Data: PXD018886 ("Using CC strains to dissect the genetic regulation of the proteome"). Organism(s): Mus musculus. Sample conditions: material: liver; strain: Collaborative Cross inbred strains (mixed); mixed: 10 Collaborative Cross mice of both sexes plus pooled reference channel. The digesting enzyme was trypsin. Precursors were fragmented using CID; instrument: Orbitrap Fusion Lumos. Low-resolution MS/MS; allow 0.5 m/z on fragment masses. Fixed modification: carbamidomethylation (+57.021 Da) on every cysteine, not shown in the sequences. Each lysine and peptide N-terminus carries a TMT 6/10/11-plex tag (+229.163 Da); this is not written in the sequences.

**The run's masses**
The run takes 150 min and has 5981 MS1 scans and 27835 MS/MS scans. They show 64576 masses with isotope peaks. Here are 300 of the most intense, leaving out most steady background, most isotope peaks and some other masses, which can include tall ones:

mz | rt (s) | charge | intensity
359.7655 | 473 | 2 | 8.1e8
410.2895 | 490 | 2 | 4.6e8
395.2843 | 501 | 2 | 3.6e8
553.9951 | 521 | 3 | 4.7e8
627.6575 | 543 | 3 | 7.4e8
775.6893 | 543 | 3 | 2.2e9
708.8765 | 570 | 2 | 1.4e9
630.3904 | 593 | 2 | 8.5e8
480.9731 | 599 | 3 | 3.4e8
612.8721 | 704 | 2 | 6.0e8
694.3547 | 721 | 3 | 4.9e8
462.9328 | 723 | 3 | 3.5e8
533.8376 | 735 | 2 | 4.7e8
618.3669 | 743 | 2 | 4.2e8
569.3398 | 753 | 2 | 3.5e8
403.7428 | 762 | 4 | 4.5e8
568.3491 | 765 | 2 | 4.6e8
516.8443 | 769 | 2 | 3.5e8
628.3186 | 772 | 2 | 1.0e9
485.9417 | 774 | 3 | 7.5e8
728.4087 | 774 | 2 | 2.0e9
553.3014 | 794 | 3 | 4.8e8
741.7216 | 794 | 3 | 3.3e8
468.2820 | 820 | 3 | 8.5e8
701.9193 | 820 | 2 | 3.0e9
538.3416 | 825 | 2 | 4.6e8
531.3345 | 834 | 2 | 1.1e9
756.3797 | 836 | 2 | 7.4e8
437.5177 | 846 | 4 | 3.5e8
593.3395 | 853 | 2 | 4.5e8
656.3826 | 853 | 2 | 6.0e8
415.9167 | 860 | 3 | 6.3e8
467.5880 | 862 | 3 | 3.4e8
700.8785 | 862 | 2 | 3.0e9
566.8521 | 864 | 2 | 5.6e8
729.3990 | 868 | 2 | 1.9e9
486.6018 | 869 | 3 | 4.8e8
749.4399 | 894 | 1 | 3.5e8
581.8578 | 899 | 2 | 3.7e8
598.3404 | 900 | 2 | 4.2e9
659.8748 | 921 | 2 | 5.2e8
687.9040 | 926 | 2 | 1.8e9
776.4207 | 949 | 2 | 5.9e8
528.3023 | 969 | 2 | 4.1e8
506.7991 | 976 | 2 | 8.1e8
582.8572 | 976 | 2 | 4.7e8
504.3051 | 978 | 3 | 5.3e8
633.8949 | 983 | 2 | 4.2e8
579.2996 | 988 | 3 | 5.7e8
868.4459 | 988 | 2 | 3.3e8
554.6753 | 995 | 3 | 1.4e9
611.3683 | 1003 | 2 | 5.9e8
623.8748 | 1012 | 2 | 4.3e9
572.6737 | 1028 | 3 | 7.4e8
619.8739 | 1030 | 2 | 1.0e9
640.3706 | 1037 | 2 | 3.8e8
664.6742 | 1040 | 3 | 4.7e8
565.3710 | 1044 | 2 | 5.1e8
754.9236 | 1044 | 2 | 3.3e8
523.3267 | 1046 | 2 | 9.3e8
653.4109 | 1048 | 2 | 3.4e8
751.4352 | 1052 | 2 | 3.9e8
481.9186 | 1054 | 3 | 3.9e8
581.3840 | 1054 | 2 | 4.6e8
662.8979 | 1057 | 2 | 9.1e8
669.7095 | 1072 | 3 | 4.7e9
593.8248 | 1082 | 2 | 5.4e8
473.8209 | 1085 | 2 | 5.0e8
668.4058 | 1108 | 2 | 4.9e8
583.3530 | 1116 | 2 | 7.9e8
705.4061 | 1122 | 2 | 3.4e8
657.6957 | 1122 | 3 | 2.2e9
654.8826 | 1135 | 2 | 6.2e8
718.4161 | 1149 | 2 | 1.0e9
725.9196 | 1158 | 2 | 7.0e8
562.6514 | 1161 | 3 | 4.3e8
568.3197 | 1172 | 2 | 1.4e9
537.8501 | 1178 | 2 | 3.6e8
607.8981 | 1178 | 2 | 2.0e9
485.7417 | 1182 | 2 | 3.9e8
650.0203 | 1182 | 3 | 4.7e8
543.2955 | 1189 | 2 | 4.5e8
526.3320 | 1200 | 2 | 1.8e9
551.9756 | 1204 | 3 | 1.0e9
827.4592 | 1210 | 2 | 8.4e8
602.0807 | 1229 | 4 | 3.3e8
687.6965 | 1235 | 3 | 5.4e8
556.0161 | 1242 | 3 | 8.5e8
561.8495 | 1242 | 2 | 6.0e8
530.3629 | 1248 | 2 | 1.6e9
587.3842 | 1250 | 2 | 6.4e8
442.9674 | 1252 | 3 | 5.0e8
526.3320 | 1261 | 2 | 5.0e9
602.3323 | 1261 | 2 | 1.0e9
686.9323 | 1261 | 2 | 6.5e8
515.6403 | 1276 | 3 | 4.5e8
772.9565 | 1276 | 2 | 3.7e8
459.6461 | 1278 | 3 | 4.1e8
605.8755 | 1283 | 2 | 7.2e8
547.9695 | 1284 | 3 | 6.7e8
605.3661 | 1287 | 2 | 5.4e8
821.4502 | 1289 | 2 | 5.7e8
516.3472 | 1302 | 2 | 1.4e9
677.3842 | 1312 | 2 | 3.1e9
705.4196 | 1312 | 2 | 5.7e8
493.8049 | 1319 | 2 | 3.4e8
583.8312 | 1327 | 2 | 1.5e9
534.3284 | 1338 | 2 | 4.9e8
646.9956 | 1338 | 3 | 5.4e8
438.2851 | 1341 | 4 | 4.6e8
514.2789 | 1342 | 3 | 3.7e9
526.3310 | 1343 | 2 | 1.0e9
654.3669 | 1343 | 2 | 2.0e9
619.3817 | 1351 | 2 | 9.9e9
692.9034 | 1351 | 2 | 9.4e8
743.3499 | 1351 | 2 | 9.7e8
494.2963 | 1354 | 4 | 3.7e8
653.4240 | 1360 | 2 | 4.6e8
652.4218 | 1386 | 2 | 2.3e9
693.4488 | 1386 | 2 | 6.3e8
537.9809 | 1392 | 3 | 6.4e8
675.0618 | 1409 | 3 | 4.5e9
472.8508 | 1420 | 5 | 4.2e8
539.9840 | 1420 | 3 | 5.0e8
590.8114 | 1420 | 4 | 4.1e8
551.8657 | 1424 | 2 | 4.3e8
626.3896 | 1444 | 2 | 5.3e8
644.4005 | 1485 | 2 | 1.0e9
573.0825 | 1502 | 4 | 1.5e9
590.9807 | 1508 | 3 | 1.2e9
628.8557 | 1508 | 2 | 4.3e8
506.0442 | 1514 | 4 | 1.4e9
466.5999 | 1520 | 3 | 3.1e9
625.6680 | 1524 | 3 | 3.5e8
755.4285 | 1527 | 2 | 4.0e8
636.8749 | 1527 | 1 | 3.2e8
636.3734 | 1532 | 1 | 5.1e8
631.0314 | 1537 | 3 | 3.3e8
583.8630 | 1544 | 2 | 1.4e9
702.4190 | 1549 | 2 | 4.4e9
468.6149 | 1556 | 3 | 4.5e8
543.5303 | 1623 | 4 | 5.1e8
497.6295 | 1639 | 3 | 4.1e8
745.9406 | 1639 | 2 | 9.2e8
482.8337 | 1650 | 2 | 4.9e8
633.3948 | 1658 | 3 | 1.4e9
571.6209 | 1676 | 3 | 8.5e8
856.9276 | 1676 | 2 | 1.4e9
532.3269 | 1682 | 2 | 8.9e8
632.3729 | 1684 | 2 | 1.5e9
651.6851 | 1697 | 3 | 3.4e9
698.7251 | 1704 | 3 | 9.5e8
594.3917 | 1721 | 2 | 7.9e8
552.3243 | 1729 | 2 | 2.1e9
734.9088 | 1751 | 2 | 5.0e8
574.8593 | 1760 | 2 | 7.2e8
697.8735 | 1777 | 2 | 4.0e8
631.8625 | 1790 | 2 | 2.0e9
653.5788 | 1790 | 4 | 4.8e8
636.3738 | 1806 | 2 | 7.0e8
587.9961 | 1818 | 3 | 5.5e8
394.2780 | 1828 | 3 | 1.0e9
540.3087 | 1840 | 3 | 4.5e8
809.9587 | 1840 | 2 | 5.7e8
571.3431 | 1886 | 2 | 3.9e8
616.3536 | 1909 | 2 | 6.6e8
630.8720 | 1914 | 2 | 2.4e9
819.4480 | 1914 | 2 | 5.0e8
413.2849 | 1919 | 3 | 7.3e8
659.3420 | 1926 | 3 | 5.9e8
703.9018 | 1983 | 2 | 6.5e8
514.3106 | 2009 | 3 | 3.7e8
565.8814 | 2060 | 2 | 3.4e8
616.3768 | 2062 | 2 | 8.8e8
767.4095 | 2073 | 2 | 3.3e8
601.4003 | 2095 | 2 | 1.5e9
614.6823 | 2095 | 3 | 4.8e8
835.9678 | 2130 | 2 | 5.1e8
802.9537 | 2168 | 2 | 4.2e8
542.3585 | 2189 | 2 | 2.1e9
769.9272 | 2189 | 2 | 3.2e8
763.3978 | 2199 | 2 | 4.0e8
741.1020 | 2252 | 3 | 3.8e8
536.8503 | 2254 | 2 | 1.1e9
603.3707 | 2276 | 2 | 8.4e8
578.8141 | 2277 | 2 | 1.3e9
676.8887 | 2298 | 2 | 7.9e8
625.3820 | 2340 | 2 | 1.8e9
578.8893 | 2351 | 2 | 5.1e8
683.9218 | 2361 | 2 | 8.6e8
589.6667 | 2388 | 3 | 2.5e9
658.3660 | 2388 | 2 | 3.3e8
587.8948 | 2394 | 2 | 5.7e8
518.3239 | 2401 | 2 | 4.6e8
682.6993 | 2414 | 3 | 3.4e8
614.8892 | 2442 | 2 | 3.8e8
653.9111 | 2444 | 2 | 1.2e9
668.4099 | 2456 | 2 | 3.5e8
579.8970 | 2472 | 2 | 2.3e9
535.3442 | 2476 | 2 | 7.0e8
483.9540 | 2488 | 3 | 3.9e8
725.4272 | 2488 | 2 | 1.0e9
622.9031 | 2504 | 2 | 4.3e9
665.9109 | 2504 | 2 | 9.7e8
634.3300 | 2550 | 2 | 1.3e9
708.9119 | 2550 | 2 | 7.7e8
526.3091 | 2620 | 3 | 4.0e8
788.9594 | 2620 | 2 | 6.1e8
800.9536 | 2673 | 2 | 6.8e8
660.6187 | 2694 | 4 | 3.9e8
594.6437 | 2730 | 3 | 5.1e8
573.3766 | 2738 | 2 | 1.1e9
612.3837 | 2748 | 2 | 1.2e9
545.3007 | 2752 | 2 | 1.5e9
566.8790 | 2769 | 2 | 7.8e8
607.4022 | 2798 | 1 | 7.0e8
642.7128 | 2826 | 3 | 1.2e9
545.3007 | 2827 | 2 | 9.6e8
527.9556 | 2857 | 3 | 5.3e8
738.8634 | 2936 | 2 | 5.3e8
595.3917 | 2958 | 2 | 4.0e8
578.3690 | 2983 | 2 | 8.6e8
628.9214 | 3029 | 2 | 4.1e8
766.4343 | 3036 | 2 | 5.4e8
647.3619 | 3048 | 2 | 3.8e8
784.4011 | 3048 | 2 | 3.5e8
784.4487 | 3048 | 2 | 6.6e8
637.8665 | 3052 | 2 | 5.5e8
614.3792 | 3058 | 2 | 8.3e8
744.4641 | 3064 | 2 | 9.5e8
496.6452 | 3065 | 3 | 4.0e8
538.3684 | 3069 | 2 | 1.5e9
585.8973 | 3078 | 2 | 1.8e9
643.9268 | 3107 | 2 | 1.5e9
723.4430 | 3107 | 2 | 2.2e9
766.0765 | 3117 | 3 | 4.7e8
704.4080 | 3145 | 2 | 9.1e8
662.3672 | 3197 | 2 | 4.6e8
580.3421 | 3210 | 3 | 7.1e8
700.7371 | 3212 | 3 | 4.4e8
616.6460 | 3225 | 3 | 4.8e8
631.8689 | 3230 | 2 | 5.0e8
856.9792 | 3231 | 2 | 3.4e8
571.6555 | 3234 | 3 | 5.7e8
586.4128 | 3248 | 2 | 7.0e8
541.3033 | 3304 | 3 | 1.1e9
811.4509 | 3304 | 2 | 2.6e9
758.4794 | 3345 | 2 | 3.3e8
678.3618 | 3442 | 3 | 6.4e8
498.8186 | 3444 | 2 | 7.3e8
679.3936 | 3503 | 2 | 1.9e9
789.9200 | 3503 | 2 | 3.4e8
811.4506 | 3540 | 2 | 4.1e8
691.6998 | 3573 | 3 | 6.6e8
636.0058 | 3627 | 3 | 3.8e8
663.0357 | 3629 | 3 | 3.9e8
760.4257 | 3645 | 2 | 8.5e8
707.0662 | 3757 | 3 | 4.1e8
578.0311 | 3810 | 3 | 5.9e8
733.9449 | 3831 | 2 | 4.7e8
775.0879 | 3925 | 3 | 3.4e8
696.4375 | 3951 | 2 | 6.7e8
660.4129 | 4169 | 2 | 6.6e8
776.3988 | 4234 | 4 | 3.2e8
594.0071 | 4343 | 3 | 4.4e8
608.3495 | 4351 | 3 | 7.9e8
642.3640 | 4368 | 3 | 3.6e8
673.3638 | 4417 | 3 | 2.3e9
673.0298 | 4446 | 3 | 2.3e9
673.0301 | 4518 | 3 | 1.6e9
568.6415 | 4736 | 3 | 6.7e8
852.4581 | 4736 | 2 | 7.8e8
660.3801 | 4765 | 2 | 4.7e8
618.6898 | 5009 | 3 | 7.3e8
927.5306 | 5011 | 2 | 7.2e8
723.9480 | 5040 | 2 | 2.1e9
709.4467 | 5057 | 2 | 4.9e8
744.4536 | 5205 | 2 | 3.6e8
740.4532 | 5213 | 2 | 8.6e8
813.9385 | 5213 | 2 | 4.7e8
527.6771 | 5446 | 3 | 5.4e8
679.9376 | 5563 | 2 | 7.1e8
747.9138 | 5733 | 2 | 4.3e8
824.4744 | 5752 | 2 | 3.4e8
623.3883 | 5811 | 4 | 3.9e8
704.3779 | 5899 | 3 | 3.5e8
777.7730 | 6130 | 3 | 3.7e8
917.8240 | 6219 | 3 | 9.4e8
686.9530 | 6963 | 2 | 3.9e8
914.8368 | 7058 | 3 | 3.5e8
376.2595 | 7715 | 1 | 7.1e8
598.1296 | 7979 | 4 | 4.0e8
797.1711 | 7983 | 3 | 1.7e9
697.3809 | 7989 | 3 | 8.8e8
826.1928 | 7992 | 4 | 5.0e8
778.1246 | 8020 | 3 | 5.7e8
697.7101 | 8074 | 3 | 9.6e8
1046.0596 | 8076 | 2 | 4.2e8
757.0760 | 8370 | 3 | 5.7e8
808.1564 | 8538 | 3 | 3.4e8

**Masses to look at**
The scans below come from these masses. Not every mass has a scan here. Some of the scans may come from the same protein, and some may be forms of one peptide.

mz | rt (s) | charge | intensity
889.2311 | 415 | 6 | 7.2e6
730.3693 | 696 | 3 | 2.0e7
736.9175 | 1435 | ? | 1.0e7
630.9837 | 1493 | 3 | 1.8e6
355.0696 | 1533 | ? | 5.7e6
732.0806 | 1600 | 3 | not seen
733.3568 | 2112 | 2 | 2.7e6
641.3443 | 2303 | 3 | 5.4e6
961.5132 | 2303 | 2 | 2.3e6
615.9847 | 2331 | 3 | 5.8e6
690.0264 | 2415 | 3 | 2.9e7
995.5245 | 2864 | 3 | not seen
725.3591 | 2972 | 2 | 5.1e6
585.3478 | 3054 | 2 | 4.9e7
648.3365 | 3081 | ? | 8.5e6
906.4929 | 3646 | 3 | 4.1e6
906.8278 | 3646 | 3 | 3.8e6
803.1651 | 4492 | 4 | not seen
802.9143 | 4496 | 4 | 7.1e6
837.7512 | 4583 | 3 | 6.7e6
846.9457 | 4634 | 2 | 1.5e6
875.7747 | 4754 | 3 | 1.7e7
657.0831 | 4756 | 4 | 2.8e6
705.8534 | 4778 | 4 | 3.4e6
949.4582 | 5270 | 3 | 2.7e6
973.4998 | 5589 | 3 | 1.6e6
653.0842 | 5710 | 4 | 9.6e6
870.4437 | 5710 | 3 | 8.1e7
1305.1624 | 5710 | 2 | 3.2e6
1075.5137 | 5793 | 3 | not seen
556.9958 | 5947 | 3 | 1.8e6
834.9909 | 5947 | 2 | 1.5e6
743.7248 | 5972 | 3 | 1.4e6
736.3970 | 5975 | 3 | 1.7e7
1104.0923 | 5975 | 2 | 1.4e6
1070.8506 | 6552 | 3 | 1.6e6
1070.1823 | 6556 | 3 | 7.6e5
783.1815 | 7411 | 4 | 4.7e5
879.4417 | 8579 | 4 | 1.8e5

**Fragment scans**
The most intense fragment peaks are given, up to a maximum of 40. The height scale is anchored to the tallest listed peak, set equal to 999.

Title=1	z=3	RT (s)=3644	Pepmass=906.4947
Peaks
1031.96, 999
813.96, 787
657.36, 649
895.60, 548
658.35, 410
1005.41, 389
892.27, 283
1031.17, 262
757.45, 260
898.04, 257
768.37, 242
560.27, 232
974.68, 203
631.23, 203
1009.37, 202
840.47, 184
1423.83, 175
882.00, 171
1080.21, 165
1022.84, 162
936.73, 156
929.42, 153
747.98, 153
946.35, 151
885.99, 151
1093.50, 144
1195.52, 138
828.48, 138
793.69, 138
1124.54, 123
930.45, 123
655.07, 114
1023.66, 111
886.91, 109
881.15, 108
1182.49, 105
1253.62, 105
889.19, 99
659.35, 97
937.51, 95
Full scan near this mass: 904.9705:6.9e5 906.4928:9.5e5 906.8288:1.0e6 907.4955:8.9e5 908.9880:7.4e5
Assignment: GVDIVVGGHSNTFLYTGNPPSK [about even]
Peaks accounted for: y3+ +PSK (560.27); y4+ +P (657.36); y6+ +GN (828.48); y7+ +T (929.42); b18++ (1031.17); b13-H2O++ (747.98); b15-H2O++ (885.99)

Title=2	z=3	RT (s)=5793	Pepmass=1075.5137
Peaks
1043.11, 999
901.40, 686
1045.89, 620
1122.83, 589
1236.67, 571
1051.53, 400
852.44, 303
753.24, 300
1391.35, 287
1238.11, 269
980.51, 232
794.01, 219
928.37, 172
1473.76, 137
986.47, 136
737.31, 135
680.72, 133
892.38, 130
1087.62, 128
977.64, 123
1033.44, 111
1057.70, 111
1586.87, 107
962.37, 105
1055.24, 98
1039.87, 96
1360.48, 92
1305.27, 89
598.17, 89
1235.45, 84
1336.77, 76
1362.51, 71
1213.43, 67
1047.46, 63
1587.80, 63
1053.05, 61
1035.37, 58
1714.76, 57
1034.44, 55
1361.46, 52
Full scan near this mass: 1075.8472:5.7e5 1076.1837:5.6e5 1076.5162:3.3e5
Assignment: EEADM(ox)AYSAFLLQSSTIAAQVHDGPQEA [almost certain]
Peaks accounted for: y7+ (753.24); y8+ +V (852.44); y9+ +Q (980.51); y10+ +A (1051.53); y12+ +IA (1235.45); y13+ +T (1336.77); b6+ (892.38); b9+ +YSA (1213.43); b11+ +FL (1473.76); b12+ +L (1586.87); b12++ (794.01); b13+ +Q (1714.76); b14++ +S (901.40); b18++ (1087.62); b21++ +AQV (1236.67); b22++ +H (1305.27); b23++ +D (1362.51); b24++ +G (1391.35); y9-H2O+ (962.37); b16-H2O++ (986.47); b17-H2O++ (1043.11); y11+ or b19++ (1122.83); b10+ or y26-H2O++ (1360.48); b12+ isotope (1587.80)

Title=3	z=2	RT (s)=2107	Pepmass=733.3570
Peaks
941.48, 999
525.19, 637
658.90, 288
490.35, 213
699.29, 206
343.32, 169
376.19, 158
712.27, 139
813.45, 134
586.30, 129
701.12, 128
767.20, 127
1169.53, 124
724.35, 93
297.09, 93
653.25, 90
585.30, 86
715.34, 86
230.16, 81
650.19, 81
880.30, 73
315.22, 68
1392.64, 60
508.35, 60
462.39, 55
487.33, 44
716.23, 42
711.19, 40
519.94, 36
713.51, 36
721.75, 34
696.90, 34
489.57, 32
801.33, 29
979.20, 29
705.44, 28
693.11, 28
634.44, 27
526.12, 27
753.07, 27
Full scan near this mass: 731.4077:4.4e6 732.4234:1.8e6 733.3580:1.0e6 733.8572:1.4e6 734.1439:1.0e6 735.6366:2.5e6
Assignment: AGEVINQPMM(ox)M [more likely than not] / AGEVINQPMMM(ox) [less likely]
The doubt is over which residue is modified.
Peaks accounted for, taking the likeliest candidate: y2+ +M(ox)M (297.09); y4+ +PM (525.19); y5+ +Q (653.25); y6+ +N (767.20); y7+ +I (880.30); b3+ +AGE (487.33); b4+ +V (586.30); b5+ +I (699.29); b6+ +N (813.45); b7+ +Q (941.48); b9+ +PM (1169.53); parent-H2O++ (724.35); y4+ isotope (526.12)

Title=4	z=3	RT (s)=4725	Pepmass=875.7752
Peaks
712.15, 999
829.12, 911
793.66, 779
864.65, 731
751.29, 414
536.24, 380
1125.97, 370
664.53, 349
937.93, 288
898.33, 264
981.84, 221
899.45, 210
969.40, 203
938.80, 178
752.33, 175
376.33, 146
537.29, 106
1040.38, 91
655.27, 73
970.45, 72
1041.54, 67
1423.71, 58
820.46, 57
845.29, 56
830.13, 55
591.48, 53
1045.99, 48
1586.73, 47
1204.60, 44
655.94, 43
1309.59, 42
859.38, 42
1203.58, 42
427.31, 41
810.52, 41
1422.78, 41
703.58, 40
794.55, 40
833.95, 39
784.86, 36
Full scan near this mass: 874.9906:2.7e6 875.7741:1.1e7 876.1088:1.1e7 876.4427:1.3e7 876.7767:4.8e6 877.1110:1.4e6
Assignment: GLYM(ox)VQDEQLYAAFSQCK [almost certain]
Peaks accounted for: y2+ +CK (536.24); y3+ +Q (664.53); y4+ +S (751.29); y5+ +F (898.33); y6+ +A (969.40); y7+ +A (1040.38); y8+ +Y (1203.58); y12++ (845.29); b9+ (1309.59); b9++ (655.27); b10+ +L (1422.78); b10++ (712.15); b11++ +Y (793.66); b12++ +A (829.12); b13++ +A (864.65); b14++ +F (937.93); b15++ +S (981.84); b17++ +QC (1125.97); y1+ or y4++ (376.33); y2+ isotope (537.29); y4+ isotope (752.33); y6+ isotope (970.45); y7+ isotope (1041.54)

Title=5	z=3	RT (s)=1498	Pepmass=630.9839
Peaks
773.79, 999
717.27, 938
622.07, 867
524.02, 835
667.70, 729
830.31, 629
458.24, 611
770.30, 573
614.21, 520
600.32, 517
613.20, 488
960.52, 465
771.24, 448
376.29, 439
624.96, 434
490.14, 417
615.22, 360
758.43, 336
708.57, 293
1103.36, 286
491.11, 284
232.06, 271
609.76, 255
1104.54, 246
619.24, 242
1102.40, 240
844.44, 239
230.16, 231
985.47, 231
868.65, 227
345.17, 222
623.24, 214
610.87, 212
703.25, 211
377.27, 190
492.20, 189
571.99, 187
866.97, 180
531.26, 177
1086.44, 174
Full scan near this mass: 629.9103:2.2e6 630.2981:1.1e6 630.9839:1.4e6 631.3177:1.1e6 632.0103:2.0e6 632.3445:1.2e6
Assignment: AMVNCNDDQGVLLGR [highly likely]
Peaks accounted for: y2+ +GR (232.06); y3+ +L (345.17); y4+ +L (458.24); y6+ +GV (614.21); y10+ (1086.44); b3+ +AMV (531.26); b10++ (667.70); b11++ +V (717.27); b12++ +L (773.79); b13++ +L (830.31); parent-H2O+++ (624.96)

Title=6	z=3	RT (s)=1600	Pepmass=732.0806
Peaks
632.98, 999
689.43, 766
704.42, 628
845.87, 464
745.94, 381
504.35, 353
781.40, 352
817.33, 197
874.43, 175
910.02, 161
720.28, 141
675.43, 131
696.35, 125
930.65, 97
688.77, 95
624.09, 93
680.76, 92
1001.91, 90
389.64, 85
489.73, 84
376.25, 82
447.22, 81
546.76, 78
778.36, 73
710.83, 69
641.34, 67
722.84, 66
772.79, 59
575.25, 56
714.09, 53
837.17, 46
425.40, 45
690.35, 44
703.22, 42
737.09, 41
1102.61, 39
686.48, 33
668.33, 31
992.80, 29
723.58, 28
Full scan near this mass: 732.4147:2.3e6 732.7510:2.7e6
Assignment: IAQVHAENGDLIAEGAK [almost certain]
Peaks accounted for: y1+ +K (376.25); y2+ +A (447.22); y3+ +G (504.35); y5+ +AE (704.42); y6+ +I (817.33); y7+ +L (930.65); y9+ +GD (1102.61); b4+ (641.34); b5+ +H (778.36); b5++ (389.64); b6++ +A (425.40); b7++ +E (489.73); b8++ +N (546.76); b9++ +G (575.25); b10++ +D (632.98); b11++ +L (689.43); b12++ +I (745.94); b13++ +A (781.40); b14++ +E (845.87); b15++ +G (874.43); b16++ +A (910.02); y5-H2O+ (686.48); b12-H2O++ (737.09); b11-NH3++ or b11-H2O++ (680.76)

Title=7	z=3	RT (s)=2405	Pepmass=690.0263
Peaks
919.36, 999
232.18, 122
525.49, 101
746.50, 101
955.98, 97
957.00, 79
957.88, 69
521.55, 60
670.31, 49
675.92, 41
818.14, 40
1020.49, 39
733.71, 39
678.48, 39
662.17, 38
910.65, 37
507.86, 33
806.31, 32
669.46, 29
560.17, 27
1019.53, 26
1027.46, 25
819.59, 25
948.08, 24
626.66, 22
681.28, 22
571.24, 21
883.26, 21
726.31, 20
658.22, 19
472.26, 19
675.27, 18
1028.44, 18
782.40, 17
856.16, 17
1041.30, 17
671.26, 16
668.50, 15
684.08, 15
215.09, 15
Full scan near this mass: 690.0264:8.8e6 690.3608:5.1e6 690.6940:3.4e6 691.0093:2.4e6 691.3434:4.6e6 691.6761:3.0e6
Assignment: AGNVVYGEPIAAGLGTDGR with a sodium ion in place of a proton (+21.982 Da) (unlocalised) [about even]
Peaks accounted for: y2+ +GR (232.18); y8+ (746.50); y11+ +PIA (1027.46); b3+ +AGN (472.26); b4+ +V (571.24); b5+ +V (670.31); b17++ (919.36); b5+ isotope (671.26); y11+ isotope (1028.44)

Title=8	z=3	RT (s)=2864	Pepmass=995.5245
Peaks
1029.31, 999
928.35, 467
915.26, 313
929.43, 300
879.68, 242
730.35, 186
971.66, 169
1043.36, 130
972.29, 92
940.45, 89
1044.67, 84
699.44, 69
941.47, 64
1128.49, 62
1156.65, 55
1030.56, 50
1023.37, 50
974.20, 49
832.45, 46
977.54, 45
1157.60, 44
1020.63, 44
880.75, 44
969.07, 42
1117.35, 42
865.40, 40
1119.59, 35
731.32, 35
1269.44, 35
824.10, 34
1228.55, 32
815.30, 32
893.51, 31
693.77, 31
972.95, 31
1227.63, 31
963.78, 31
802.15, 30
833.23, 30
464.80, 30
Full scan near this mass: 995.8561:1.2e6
Assignment: TRPDLQPGYEGWQAIDPTPQEK [highly likely]
Peaks accounted for: y4+ (730.35); y6+ +PT (928.35); y6++ (464.80); y7+ +D (1043.36); y8+ +I (1156.65); y9+ +A (1227.63); b4+ (699.44); b6+ +LQ (940.45); b10++ (693.77); b12++ +GW (815.30); b14++ +QA (915.26); b15++ +I (971.66); b16++ +D (1029.31); b13++ or y21-H2O+++ (879.68); y4+ isotope (731.32); y6+ isotope (929.43); b6+ isotope (941.47); y8+ isotope (1157.60)

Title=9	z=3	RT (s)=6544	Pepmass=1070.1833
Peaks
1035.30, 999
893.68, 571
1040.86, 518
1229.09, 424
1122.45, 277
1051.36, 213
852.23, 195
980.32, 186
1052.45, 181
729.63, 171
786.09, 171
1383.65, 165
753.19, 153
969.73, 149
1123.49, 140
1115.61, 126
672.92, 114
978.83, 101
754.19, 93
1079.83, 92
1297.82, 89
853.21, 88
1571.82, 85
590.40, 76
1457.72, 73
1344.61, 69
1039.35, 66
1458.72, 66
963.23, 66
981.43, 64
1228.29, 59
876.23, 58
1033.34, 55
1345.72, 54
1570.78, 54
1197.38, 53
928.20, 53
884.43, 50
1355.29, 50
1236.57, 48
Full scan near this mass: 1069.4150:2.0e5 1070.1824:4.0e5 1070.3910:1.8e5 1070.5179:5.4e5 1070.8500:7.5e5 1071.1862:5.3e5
Relative to scan 2, this peptide measures about 15.99 Da lighter. Shared peaks include that scan's y7+, y8+, y9+ and y10+. Moved by the same mass, divided by the ion's charge: that scan's b9+ to 1197.38, b11+ to 1457.72, b12+ to 1570.78, b14++ to 893.68, b18++ to 1079.83.
Assignment: EEADMAYSAFLLQSSTIAAQVHDGPQEA [highly likely]
Peaks accounted for: y7+ (753.19); y8+ +V (852.23); y9+ +Q (980.32); y10+ +A (1051.36); y11+ +A (1122.45); b7+ (1039.35); b9+ +SA (1197.38); b10+ +F (1344.61); b10++ (672.92); b11+ +L (1457.72); b12+ +L (1570.78); b14++ +QS (893.68); b18++ (1079.83); b21++ +AQV (1229.09); b24++ +HDG (1383.65); y9-NH3+ (963.23); b14-H2O++ (884.43); b17-H2O++ (1035.30); b16-H2O++ or b16-NH3++ (978.83); y7+ isotope (754.19); y8+ isotope (853.21); y9+ isotope (981.43); y11+ isotope (1123.49); b10+ isotope (1345.72); b11+ isotope (1458.72)

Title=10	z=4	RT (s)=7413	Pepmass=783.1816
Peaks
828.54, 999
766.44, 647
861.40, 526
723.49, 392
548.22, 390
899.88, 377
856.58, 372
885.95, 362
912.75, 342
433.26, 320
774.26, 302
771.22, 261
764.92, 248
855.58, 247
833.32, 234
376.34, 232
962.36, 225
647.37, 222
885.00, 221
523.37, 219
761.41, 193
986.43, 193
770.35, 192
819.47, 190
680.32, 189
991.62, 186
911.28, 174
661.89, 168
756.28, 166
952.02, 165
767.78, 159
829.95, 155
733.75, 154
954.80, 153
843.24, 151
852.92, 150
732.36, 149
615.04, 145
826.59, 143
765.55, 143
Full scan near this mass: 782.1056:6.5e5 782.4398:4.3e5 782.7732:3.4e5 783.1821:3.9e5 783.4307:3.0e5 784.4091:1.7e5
Assignment: ILEPVAQQISHLVIMHEEGEVDGK [almost certain]
Peaks accounted for: y1+ +K (376.34); y2+ +G (433.26); y3+ +D (548.22); y4+ +V (647.37); y6+ +GE (833.32); y7+ +E (962.36); y14++ (911.28); y15++ +S (954.80); b13++ (829.95); b14++ +I (885.95); b15++ +M (952.02); b18+++ +HEE (766.44); b20+++ +GE (828.54); b21+++ +V (861.40); b22+++ +D (899.88); y10++ or b16+++ (680.32); b11++ or b17+++ (723.49); y13++ or y21-H2O+++ (843.24)

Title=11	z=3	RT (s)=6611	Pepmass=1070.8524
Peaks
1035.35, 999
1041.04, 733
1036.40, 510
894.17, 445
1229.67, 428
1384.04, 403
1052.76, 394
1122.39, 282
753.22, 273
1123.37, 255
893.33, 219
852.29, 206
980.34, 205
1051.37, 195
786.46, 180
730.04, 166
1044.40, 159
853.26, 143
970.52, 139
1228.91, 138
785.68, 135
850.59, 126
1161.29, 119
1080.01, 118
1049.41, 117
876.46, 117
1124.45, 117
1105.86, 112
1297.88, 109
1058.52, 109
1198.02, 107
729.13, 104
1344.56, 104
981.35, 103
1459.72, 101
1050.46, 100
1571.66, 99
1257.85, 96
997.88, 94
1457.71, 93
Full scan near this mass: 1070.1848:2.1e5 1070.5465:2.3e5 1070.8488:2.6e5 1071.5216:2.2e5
Assignment: EEADMAYSAFLLQSSTIAAQVHDGPQEA at M+2 [highly likely]
Peaks accounted for: y7+ (753.22); y8+ +V (852.29); y9+ +Q (980.34); y10+ +A (1051.37); y11+ +A (1122.39); y17++ (876.46); b10+ (1344.56); b11+ +L (1457.71); b14++ +LQS (893.33); b17++ +STI (1044.40); b18++ +A (1080.01); y8+ isotope (853.26); y9+ isotope (981.35)

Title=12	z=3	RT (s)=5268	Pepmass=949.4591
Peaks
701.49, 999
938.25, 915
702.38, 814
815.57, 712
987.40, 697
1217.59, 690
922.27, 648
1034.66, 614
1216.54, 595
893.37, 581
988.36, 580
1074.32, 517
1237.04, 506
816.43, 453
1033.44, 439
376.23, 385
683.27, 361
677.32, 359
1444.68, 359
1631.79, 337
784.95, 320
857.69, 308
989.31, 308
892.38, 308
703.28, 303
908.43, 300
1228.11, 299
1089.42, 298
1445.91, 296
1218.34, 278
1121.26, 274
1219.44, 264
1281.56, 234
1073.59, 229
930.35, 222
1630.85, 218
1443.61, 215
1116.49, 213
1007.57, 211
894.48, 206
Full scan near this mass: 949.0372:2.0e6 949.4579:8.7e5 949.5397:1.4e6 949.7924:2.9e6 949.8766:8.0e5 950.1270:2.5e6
Assignment: SPELETFSCYWTEGDNPDLK [almost certain]
Peaks accounted for: y1+ +K (376.23); y4+ +PDL (701.49); y7+ +GDN (987.40); y8+ +E (1116.49); y9+ +T (1217.59); b7+ (1033.44); b10+ +SCY (1443.61); b16++ (1073.59); b15-H2O++ (1007.57); y5+ or b11++ (815.57); y6+ or b13++ (930.35)

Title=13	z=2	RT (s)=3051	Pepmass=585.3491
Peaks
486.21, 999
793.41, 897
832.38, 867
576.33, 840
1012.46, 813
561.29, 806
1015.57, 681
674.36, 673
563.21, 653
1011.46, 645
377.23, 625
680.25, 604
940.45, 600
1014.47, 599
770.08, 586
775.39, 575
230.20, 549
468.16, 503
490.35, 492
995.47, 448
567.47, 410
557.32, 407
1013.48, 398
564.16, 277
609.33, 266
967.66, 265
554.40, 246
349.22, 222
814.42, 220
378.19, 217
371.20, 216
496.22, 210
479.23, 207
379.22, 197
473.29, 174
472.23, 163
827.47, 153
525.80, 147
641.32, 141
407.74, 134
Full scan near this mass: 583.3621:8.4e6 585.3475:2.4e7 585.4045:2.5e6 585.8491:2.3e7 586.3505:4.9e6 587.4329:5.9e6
Assignment: FLALTGYR [almost certain]
Peaks accounted for: y4+ (496.22); y5+ +L (609.33); y6+ +A (680.25); y7+ +L (793.41); b1+ +F (377.23); b2+ +L (490.35); b3+ +A (561.29); b4+ +L (674.36); b5+ +T (775.39); b6+ +G (832.38); b7+ +Y (995.47); y4-NH3+ (479.23); b2-H2O+ (472.23); b6-H2O+ (814.42); a1+ (349.22); parent-H2O++ (576.33); b1+ isotope (378.19)

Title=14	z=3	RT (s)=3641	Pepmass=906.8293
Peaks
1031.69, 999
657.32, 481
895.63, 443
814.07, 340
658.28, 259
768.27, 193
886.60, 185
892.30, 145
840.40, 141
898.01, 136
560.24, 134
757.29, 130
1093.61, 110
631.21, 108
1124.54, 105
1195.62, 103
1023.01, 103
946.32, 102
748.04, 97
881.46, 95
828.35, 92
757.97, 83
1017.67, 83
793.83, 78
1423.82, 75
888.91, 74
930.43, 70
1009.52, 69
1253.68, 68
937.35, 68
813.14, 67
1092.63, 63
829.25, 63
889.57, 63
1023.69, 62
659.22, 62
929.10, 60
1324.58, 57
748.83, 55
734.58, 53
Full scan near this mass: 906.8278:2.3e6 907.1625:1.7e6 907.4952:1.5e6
Assignment: GVDIVVGGHSNTFLYTGNPPSK at M+1 [about even] / GVDIVVGGHSN(deam)TFLYTGNPPSK [less likely]
The extra dalton could be deamidation or an isotope peak.
Peaks accounted for, taking the likeliest candidate: y3+ +PSK (560.24); y4+ +P (657.32); y6+ +GN (828.35); y8+ +YT (1092.63); b13++ (757.29); b13-H2O++ (748.04); y4+ isotope (658.28); y6+ isotope (829.25)

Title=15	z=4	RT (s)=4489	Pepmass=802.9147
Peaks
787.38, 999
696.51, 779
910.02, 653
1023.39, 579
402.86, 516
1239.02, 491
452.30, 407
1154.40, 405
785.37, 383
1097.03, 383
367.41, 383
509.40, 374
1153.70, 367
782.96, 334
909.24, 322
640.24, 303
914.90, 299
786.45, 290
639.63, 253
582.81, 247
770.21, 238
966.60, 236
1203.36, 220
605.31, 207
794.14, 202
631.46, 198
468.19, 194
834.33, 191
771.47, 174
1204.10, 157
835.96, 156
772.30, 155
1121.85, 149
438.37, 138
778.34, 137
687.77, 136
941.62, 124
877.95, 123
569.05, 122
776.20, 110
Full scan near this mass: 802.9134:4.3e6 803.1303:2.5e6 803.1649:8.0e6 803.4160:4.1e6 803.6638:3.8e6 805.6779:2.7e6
Assignment: THHQAVNFNIFEGM(ox)VCHGVPLVTISR [almost certain]
Peaks accounted for: y7+ (785.37); y9+ +GV (941.62); y14++ (771.47); y15++ +E (835.96); y16++ +F (909.24); y18++ +NI (1023.39); y19++ +F (1097.03); y20++ +N (1153.70); y21++ +V (1203.36); y22++ +A (1239.02); b2+ +TH (468.19); b3+ +H (605.31); b4++ +Q (367.41); b5++ +A (402.86); b6++ +V (452.30); b7++ +N (509.40); b8++ +F (582.81); b9++ +N (640.24); b10++ +I (696.51); b12++ +FE (834.33); b5-NH3+ (787.38)

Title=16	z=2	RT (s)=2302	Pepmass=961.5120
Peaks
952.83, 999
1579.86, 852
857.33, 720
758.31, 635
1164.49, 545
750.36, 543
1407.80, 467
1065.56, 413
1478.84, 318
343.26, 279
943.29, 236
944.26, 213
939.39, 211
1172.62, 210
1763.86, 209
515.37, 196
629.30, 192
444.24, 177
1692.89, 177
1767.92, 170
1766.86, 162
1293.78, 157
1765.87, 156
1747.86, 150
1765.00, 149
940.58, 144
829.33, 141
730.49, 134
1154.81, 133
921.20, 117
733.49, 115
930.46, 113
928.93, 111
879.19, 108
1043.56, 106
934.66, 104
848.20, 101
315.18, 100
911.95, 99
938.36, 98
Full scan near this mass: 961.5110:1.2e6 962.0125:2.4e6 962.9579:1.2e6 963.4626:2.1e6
Assignment: ITANEVVSENANYLR [almost certain]
Peaks accounted for: y6+ (750.36); y7+ +E (879.19); y9+ +VS (1065.56); y10+ +V (1164.49); y11+ +E (1293.78); y12+ +N (1407.80); y13+ +A (1478.84); y14+ +T (1579.86); b1+ +I (343.26); b2+ +T (444.24); b3+ +A (515.37); b4+ +N (629.30); b5+ +E (758.31); b6+ +V (857.33); b8+ +VS (1043.56); b9+ +E (1172.62); b14+ (1747.86); y6-NH3+ (733.49); b7-H2O+ (938.36); b7-NH3+ (939.39); b9-H2O+ (1154.81); a1+ (315.18); a5+ (730.49); a6+ (829.33); parent-H2O++ (952.83); b7-NH3+ isotope (940.58)

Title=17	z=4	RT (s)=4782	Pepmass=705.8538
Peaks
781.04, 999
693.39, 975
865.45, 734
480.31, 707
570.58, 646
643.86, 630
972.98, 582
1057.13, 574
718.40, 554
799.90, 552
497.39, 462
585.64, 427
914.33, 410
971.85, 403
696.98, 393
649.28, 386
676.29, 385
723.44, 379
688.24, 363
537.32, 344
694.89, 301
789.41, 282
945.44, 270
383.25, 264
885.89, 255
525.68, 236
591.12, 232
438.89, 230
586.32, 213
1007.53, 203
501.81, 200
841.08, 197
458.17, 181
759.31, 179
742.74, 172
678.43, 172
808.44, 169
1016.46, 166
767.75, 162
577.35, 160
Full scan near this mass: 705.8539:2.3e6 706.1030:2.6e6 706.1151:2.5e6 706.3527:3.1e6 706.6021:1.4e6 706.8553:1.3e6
Assignment: LHPMGIDGPIDSFAPFHNVNCPR [almost certain]
Peaks accounted for: y6+ (759.31); y12++ (723.44); y13++ +D (781.04); y15++ +PI (885.89); y15+++ (591.12); y16++ +G (914.33); y17++ +D (971.85); y19++ +GI (1057.13); b2+ +LH (480.31); b3+ +P (577.35); b5++ +MG (383.25); b7++ +ID (497.39); b8++ +G (525.68); b14++ (841.08); b11++ or b17+++ (688.24)

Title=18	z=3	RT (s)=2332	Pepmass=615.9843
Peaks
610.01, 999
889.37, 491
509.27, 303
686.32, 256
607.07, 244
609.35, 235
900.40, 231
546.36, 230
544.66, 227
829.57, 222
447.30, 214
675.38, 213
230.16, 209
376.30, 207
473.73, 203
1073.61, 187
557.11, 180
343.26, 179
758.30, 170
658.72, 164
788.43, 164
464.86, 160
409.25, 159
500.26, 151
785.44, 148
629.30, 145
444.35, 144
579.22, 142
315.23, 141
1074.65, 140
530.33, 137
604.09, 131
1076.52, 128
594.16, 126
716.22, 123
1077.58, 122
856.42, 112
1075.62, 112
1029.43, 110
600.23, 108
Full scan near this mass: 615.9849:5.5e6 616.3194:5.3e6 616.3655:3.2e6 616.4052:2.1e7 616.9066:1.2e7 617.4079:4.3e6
Assignment: MSMHTEAAEVLLER [almost certain]
Peaks accounted for: y4+ (530.33); y5+ +V (629.30); y5++ (315.23); y6+ +E (758.30); y7+ +A (829.57); y8+ +A (900.40); y9+ +E (1029.43); b3+ +MSM (579.22); b4+ +H (716.22); b5++ +T (409.25); b6++ +E (473.73); b7++ +A (509.27); b8++ +A (544.66); b9++ +E (609.35); b10++ +V (658.72); b7-H2O++ (500.26); b9-H2O++ (600.23); parent-H2O+++ (610.01)

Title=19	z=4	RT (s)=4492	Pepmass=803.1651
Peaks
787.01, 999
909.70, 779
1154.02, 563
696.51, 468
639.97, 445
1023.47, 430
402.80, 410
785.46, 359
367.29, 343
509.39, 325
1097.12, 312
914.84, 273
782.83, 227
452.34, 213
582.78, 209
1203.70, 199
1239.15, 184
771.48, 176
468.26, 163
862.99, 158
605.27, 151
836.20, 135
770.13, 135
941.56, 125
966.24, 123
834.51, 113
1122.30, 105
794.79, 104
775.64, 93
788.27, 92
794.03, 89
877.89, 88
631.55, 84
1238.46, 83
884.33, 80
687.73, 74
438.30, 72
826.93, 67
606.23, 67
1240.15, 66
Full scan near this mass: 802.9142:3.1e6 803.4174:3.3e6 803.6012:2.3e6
Assignment: THHQAVNFNIFEGM(ox)VCHGVPLVTISR at M+1 [almost certain]
Peaks accounted for: y7+ (785.46); y9+ +GV (941.56); y14++ (771.48); y15++ +E (836.20); y16++ +F (909.70); y17++ +I (966.24); y18++ +N (1023.47); y24+++ (914.84); b2+ +TH (468.26); b3+ +H (605.27); b4++ +Q (367.29); b5++ +A (402.80); b6++ +V (452.34); b7++ +N (509.39); b8++ +F (582.78); b9++ +N (639.97); b10++ +I (696.51); b11++ +F (770.13); b12++ +E (834.51); b13++ +G (862.99); b18+++ (775.64); y15-H2O++ (826.93); y20++ or b18-H2O++ (1154.02); y22++ or y11+ (1238.46); b3+ isotope (606.23)

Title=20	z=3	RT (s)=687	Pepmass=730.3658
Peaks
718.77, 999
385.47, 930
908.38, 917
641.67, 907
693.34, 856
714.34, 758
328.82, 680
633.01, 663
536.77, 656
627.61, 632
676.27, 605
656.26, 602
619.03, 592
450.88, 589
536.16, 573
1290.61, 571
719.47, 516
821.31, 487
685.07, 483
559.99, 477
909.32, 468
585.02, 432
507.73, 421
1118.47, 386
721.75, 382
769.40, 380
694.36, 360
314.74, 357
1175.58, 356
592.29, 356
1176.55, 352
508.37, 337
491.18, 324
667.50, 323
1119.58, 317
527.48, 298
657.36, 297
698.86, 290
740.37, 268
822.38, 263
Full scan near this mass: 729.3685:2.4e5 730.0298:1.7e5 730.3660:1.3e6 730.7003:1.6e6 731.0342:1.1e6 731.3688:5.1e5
Assignment: DSSHLMNGPISQTTSQTR [almost certain]
Peaks accounted for: y4+ (491.18); y5+ +T (592.29); y6+ +T (693.34); y7+ +Q (821.31); y8+ +S (908.38); y10+ +PI (1118.47); y10++ (559.99); y11+ +G (1175.58); b4+ (656.26); b4++ (328.82); b5+ +L (769.40); b6++ +M (450.88); b7++ +N (507.73); b8++ +G (536.16); b9++ +P (585.02); b10++ +I (641.67); b11++ +S (685.07); b8-H2O++ (527.48); b4+ isotope (657.36); y6+ isotope (694.36); y7+ isotope (822.38); y8+ isotope (909.32); y10+ isotope (1119.58)

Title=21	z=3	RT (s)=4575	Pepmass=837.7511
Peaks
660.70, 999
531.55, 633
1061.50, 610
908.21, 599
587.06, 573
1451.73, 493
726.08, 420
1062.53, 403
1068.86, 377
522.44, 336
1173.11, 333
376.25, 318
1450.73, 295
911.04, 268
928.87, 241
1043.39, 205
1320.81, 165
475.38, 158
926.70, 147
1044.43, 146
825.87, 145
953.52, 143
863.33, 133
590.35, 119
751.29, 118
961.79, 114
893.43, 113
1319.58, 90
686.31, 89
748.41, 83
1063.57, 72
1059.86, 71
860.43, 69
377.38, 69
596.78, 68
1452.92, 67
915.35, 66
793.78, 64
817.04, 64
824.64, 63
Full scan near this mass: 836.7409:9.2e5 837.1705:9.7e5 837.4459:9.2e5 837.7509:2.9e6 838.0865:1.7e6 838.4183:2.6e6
Assignment: TGSYIYEEFMPTDGTDVK [almost certain]
Peaks accounted for: y1+ +K (376.25); y3+ +DV (590.35); y5+ +GT (748.41); y6+ +D (863.33); y8+ +PT (1061.50); y8++ (531.55); y9++ +M (596.78); b5+ (751.29); b7+ +YE (1043.39); b7++ (522.44); b8++ +E (587.06); b9+ +F (1319.58); b9++ (660.70); b10+ +M (1450.73); b10++ (726.08); b14++ (911.04); b15++ +T (961.79); b17++ +DV (1068.86); y2+ or b3+ (475.38); y14-NH3++ or y14-H2O++ (928.87); y1+ isotope (377.38); b7+ isotope (1044.43)

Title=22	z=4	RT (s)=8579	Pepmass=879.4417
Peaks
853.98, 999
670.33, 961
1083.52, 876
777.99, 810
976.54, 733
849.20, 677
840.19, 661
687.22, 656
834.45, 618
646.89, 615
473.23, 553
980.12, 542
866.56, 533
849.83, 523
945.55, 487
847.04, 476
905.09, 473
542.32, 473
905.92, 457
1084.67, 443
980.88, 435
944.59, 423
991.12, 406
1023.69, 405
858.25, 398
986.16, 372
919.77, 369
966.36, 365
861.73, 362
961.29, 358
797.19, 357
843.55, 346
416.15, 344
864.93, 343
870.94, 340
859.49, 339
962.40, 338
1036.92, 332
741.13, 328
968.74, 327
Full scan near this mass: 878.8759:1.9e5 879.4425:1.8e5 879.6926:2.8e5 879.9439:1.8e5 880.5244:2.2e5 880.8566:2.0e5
Assignment: SVPWNFGQFEDGILDTCLMLLDM(ox)NPK [about even]
Peaks accounted for: y2+ +PK (473.23); y5+ +DM(ox)N (849.20); y13++ (905.09); y14++ +I (961.29); b2+ +SV (416.15); b13++ (853.98)

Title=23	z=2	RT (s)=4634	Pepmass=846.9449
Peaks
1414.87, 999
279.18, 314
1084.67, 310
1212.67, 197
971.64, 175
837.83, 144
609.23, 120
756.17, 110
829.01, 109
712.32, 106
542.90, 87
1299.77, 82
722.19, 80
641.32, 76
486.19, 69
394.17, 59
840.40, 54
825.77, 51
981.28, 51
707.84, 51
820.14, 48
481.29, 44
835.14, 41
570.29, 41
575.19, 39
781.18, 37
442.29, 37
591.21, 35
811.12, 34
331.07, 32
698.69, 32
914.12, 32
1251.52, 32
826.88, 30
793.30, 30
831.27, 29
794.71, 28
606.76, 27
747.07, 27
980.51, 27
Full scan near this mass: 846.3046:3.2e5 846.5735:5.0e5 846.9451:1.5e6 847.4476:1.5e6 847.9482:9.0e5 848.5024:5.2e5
Assignment: LVQAAQMLQSDPY [almost certain]
Peaks accounted for: y2+ +PY (279.18); y3+ +D (394.17); y4+ +S (481.29); y5+ +Q (609.23); y6+ +L (722.19); y8+ +QM (981.28); y11+ +QAA (1251.52); b2+ +LV (442.29); b3+ +Q (570.29); b4+ +A (641.32); b5+ +A (712.32); b6+ +Q (840.40); b7+ +M (971.64); b8+ +L (1084.67); b9+ +Q (1212.67); b10+ +S (1299.77); b11+ +D (1414.87); y5-H2O+ (591.21); parent-H2O++ (837.83)

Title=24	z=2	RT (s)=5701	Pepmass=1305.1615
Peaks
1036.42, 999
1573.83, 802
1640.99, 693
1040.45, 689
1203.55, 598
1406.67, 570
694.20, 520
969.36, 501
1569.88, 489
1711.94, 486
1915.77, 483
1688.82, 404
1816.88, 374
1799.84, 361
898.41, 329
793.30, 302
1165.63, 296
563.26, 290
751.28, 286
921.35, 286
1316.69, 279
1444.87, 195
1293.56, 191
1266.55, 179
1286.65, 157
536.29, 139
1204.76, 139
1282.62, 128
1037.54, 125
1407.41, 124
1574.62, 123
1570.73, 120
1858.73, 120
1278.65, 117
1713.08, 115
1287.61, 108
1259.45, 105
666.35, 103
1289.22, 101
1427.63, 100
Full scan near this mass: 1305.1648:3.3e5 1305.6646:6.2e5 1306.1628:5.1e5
Against scan 4, this peptide measures about 16.00 Da lighter. The peaks in common include that scan's y2+, y4+, y5+, y6+, y7+ and y8+. Shifted by that mass: scan 4's b9+ to 1293.56, b10+ to 1406.67.
Assignment: GLYMVQDEQLYAAFSQCK [almost certain]
Peaks accounted for: y2+ +CK (536.29); y4+ +SQ (751.28); y5+ +F (898.41); y6+ +A (969.36); y7+ +A (1040.45); y8+ +Y (1203.55); y9+ +L (1316.69); y10+ +Q (1444.87); y11+ +E (1573.83); y12+ +D (1688.82); y13+ +Q (1816.88); y14+ +V (1915.77); b3+ +GLY (563.26); b4+ +M (694.20); b5+ +V (793.30); b6+ +Q (921.35); b7+ +D (1036.42); b8+ +E (1165.63); b9+ +Q (1293.56); b10+ +L (1406.67); b11+ +Y (1569.88); b12+ +A (1640.99); b13+ +A (1711.94); b14+ +F (1858.73); y10-NH3+ (1427.63); a4+ (666.35); b7+ isotope (1037.54); b11+ isotope (1570.73); b13+ isotope (1713.08)

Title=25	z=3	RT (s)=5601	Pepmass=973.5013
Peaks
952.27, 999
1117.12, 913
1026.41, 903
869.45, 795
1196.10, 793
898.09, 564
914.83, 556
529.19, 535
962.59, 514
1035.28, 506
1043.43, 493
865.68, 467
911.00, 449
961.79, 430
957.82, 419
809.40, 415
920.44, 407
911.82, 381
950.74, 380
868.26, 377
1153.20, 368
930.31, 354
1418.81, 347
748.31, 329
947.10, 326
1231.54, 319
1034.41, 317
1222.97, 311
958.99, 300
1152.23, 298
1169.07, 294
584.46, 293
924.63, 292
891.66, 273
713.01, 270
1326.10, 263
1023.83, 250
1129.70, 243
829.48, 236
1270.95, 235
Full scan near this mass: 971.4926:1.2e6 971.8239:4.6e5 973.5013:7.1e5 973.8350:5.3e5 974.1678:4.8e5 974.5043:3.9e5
Assignment: SITEEIGHAQEANQTLVGIDWQHL [about even] / VYEEDAVPGLTPCRFTGSEIRHR [less likely]
The fragments do not clearly separate these candidates.
Peaks accounted for, taking the likeliest candidate: b9++ (584.46); b14++ (869.45); b15++ +T (920.44); b17++ +LV (1026.41); b20++ +GID (1169.07); b22++ +WQ (1326.10); b12++ or y13++ (748.31); y7+ or y23+++ (868.26)

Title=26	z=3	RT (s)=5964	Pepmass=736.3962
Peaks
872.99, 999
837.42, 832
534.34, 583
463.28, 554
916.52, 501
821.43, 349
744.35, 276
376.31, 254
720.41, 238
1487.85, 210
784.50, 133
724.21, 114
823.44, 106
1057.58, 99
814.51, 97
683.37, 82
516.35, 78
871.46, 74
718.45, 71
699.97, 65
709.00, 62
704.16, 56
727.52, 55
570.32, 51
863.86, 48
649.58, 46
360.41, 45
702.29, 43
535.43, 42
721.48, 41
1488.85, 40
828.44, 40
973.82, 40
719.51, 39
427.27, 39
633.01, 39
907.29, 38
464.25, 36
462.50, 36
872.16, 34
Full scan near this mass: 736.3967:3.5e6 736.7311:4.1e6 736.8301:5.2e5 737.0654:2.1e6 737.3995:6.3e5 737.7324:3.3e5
Assignment: VLQLTSWDEDAWASK [almost certain]
Peaks accounted for: y1+ +K (376.31); y2+ +S (463.28); y3+ +A (534.34); y4+ +W (720.41); b3+ +VLQ (570.32); b4+ +L (683.37); b5+ +T (784.50); b6+ +S (871.46); b7+ +W (1057.58); b10++ +DED (709.00); b11+ +A (1487.85); b11++ (744.35); b12++ +W (837.42); b13++ +A (872.99); b14++ +S (916.52); y3-H2O+ (516.35); b10-H2O++ (699.97); b12-H2O++ (828.44); b13-H2O++ (863.86); y2+ isotope (464.25); y3+ isotope (535.43); y4+ isotope (721.48); b11+ isotope (1488.85)

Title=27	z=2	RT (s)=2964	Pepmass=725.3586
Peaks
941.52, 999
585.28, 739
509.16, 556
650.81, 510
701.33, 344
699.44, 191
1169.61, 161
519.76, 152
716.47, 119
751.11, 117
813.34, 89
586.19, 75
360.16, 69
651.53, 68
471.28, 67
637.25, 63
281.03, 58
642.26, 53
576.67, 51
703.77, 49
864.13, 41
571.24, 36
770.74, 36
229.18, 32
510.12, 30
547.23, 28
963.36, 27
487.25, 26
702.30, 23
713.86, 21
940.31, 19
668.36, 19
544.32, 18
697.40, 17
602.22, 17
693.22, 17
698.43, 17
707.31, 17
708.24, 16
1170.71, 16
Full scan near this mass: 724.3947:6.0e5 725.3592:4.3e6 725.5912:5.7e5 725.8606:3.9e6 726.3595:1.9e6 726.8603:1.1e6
Assignment: AGEVINQPMMM [almost certain]
Peaks accounted for: y2+ +MM (281.03); y4+ +PM (509.16); y5+ +Q (637.25); y6+ +N (751.11); y8+ +VI (963.36); b3+ +AGE (487.25); b5+ +VI (699.44); b6+ +N (813.34); b7+ +Q (941.52); b9+ +PM (1169.61); parent-H2O++ (716.47); y4+ isotope (510.12); b9+ isotope (1170.71)

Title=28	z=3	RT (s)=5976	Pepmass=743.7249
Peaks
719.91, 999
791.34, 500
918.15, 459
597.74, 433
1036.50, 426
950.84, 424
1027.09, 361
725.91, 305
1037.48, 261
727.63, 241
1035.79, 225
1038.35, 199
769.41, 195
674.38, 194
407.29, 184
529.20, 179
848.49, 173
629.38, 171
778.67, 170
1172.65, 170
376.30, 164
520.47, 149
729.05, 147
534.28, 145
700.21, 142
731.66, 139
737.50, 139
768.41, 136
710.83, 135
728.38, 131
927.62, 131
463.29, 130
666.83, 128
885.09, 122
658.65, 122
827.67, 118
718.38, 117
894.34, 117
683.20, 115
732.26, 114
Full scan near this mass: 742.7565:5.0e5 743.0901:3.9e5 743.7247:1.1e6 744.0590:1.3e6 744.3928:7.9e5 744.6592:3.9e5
Compared with scan 26, this peptide measures about 21.99 Da heavier. Recurring here: scan 26's y1+, y2+ and y3+. Shifted by that mass, divided by the ion's charge: scan 26's b10++ to 719.91, b12++ to 848.49, b14++ to 927.62.
Assignment: VLQLTSWDEDAWASK plus a sodium ion in place of a proton (+21.982 Da), site not determined [highly likely]
Peaks accounted for: y1+ +K (376.30); y2+ +S (463.29); y3+ +A (534.28); y5+ +AW (791.34); y13++ (894.34); y14++ +L (950.84); b10++ (719.91); b12++ +AW (848.49); b14++ +AS (927.62); b10-H2O++ (710.83); b7-H2O++ or y7-H2O++ (520.47); y7++ or b7++ (529.20); b8+ or y8+ (1172.65)

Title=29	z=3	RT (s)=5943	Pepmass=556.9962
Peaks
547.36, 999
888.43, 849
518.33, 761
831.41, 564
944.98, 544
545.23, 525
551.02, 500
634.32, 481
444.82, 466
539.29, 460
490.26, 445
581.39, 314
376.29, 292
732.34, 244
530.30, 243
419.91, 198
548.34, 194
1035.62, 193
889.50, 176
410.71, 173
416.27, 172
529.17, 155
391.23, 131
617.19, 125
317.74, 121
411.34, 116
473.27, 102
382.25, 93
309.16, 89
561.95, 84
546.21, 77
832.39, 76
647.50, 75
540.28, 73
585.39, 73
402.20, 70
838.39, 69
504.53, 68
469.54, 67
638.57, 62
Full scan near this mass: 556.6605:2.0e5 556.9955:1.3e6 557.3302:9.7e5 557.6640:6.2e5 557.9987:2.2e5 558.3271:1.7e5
Assignment: LLEFVGFSGNK [almost certain]
Peaks accounted for: y1+ +K (376.29); y2+ +N (490.26); y3+ +G (547.36); y4+ +S (634.32); y4++ (317.74); y5++ +F (391.23); y6+ +G (838.39); y6++ (419.91); y7++ +V (469.54); b3+ +LLE (585.39); b4+ +F (732.34); b5+ +V (831.41); b5++ (416.27); b6+ +G (888.43); b6++ (444.82); b7+ +F (1035.62); b7++ (518.33); b8++ +S (561.95); b10++ +GN (647.50); y2-NH3+ (473.27); y3-H2O+ (529.17); y3-NH3+ (530.30); y4-NH3+ (617.19); y5-H2O++ (382.25); y6-H2O++ (410.71); b9-H2O++ (581.39); b10-H2O++ (638.57); parent-H2O+++ (551.02); y3+ isotope (548.34); b5+ isotope (832.39); b6+ isotope (889.50)

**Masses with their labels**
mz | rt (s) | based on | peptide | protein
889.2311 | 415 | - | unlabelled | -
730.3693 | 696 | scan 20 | DSSHLMNGPISQTTSQTR | Larp4b
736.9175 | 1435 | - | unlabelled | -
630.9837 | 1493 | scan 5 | AMVNCNDDQGVLLGR | Tgm2
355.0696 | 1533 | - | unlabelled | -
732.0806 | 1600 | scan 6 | IAQVHAENGDLIAEGAK | Dpys
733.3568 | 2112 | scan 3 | AGEVINQPMM(ox)M (site uncertain) | Vcl
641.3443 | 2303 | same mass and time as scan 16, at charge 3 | ITANEVVSENANYLR | Ppip5k2
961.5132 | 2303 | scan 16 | ITANEVVSENANYLR | Ppip5k2
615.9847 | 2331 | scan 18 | MSMHTEAAEVLLER | Hibch
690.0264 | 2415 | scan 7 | AGNVVYGEPIAAGLGTDGR and a sodium ion in place of a proton (+21.982 Da), position not fixed by the fragments (only a guess) | Dpys, if the peptide is right
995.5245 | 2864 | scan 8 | TRPDLQPGYEGWQAIDPTPQEK | Tgm2
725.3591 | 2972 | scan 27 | AGEVINQPMMM | Vcl
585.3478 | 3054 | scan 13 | FLALTGYR | Hibch
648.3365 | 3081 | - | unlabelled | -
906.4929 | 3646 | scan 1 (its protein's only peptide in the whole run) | GVDIVVGGHSNTFLYTGNPPSK (uncertain) | Nt5e, if the peptide is right (rests on one peptide)
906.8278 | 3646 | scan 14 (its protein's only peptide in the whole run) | GVDIVVGGHSNTFLYTGNPPSK at M+1 (only a guess) | Nt5e, if the peptide is right (rests on one peptide)
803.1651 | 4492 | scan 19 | THHQAVNFNIFEGM(ox)VCHGVPLVTISR at M+1 | Dpys
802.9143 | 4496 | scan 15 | THHQAVNFNIFEGM(ox)VCHGVPLVTISR | Dpys
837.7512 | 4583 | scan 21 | TGSYIYEEFMPTDGTDVK | Ppip5k2 (or a close relative)
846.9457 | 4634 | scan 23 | LVQAAQMLQSDPY | Vcl
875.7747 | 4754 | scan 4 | GLYM(ox)VQDEQLYAAFSQCK | Dpys
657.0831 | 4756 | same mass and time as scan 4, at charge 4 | GLYM(ox)VQDEQLYAAFSQCK | Dpys
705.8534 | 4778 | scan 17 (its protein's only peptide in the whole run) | LHPMGIDGPIDSFAPFHNVNCPR | Cpsf1 (rests on one peptide)
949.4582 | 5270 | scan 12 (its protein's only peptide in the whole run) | SPELETFSCYWTEGDNPDLK | Ghr (rests on one peptide)
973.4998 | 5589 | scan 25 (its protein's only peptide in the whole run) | SITEEIGHAQEANQTLVGIDWQHL (uncertain) | Ubr2, if the peptide is right (rests on one peptide)
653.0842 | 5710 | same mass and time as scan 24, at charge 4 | GLYMVQDEQLYAAFSQCK | Dpys
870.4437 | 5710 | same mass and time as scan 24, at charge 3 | GLYMVQDEQLYAAFSQCK | Dpys
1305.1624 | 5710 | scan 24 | GLYMVQDEQLYAAFSQCK | Dpys
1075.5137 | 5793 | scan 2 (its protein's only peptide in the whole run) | EEADM(ox)AYSAFLLQSSTIAAQVHDGPQEA | Pigr (rests on one peptide)
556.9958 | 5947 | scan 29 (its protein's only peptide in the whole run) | LLEFVGFSGNK | Ttc39a (rests on one peptide)
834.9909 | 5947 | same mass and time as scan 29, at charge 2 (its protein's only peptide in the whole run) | LLEFVGFSGNK | Ttc39a (rests on one peptide)
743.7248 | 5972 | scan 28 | VLQLTSWDEDAWASK, carrying a sodium ion in place of a proton (+21.982 Da) at an undetermined site | Vcl
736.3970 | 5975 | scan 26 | VLQLTSWDEDAWASK | Vcl
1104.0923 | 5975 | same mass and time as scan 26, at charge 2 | VLQLTSWDEDAWASK | Vcl
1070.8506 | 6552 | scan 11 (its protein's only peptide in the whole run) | EEADMAYSAFLLQSSTIAAQVHDGPQEA at M+2 | Pigr (rests on one peptide)
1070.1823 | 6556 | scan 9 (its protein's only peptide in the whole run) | EEADMAYSAFLLQSSTIAAQVHDGPQEA | Pigr (rests on one peptide)
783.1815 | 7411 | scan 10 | ILEPVAQQISHLVIMHEEGEVDGK | Vcl
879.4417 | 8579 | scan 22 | SVPWNFGQFEDGILDTCLMLLDM(ox)NPK (uncertain) | Tgm2, if the peptide is right

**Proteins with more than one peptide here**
- Scans 3, 10, 23, 26, 27 and 28: 4 peptides of Vinculin (Vcl, Q64727). These scans cover residues 12-35, 88-100, 247-261 and 890-900 of its 1066 residues.
- Scans 4, 6, 15, 19 and 24: 3 peptides of Dihydropyrimidinase (Dpys, Q9EQF5). These scans cover residues 166-183, 188-204 and 418-443 of its 519 residues. Scan 7 may belong here too.
- Scans 5 and 8: 2 peptides of Protein-glutamine gamma-glutamyltransferase 2 (Tgm2, P21981). These scans cover residues 226-240 and 343-364 of its 686 residues. Scan 22 may belong here too.
- Scans 13 and 18: 2 peptides of 3-hydroxyisobutyryl-CoA hydrolase, mitochondrial (Hibch, Q8QZS1). These scans cover residues 28-41 and 193-200 of its 385 residues.
- Scans 16 and 21: 2 peptides of Inositol hexakisphosphate and diphosphoinositol-pentakisphosphate kinase 2 (Ppip5k2, Q6ZQB6). These scans cover residues 237-254 and 975-989 of its 1129 residues. 1 of the peptides could also come from a close relative.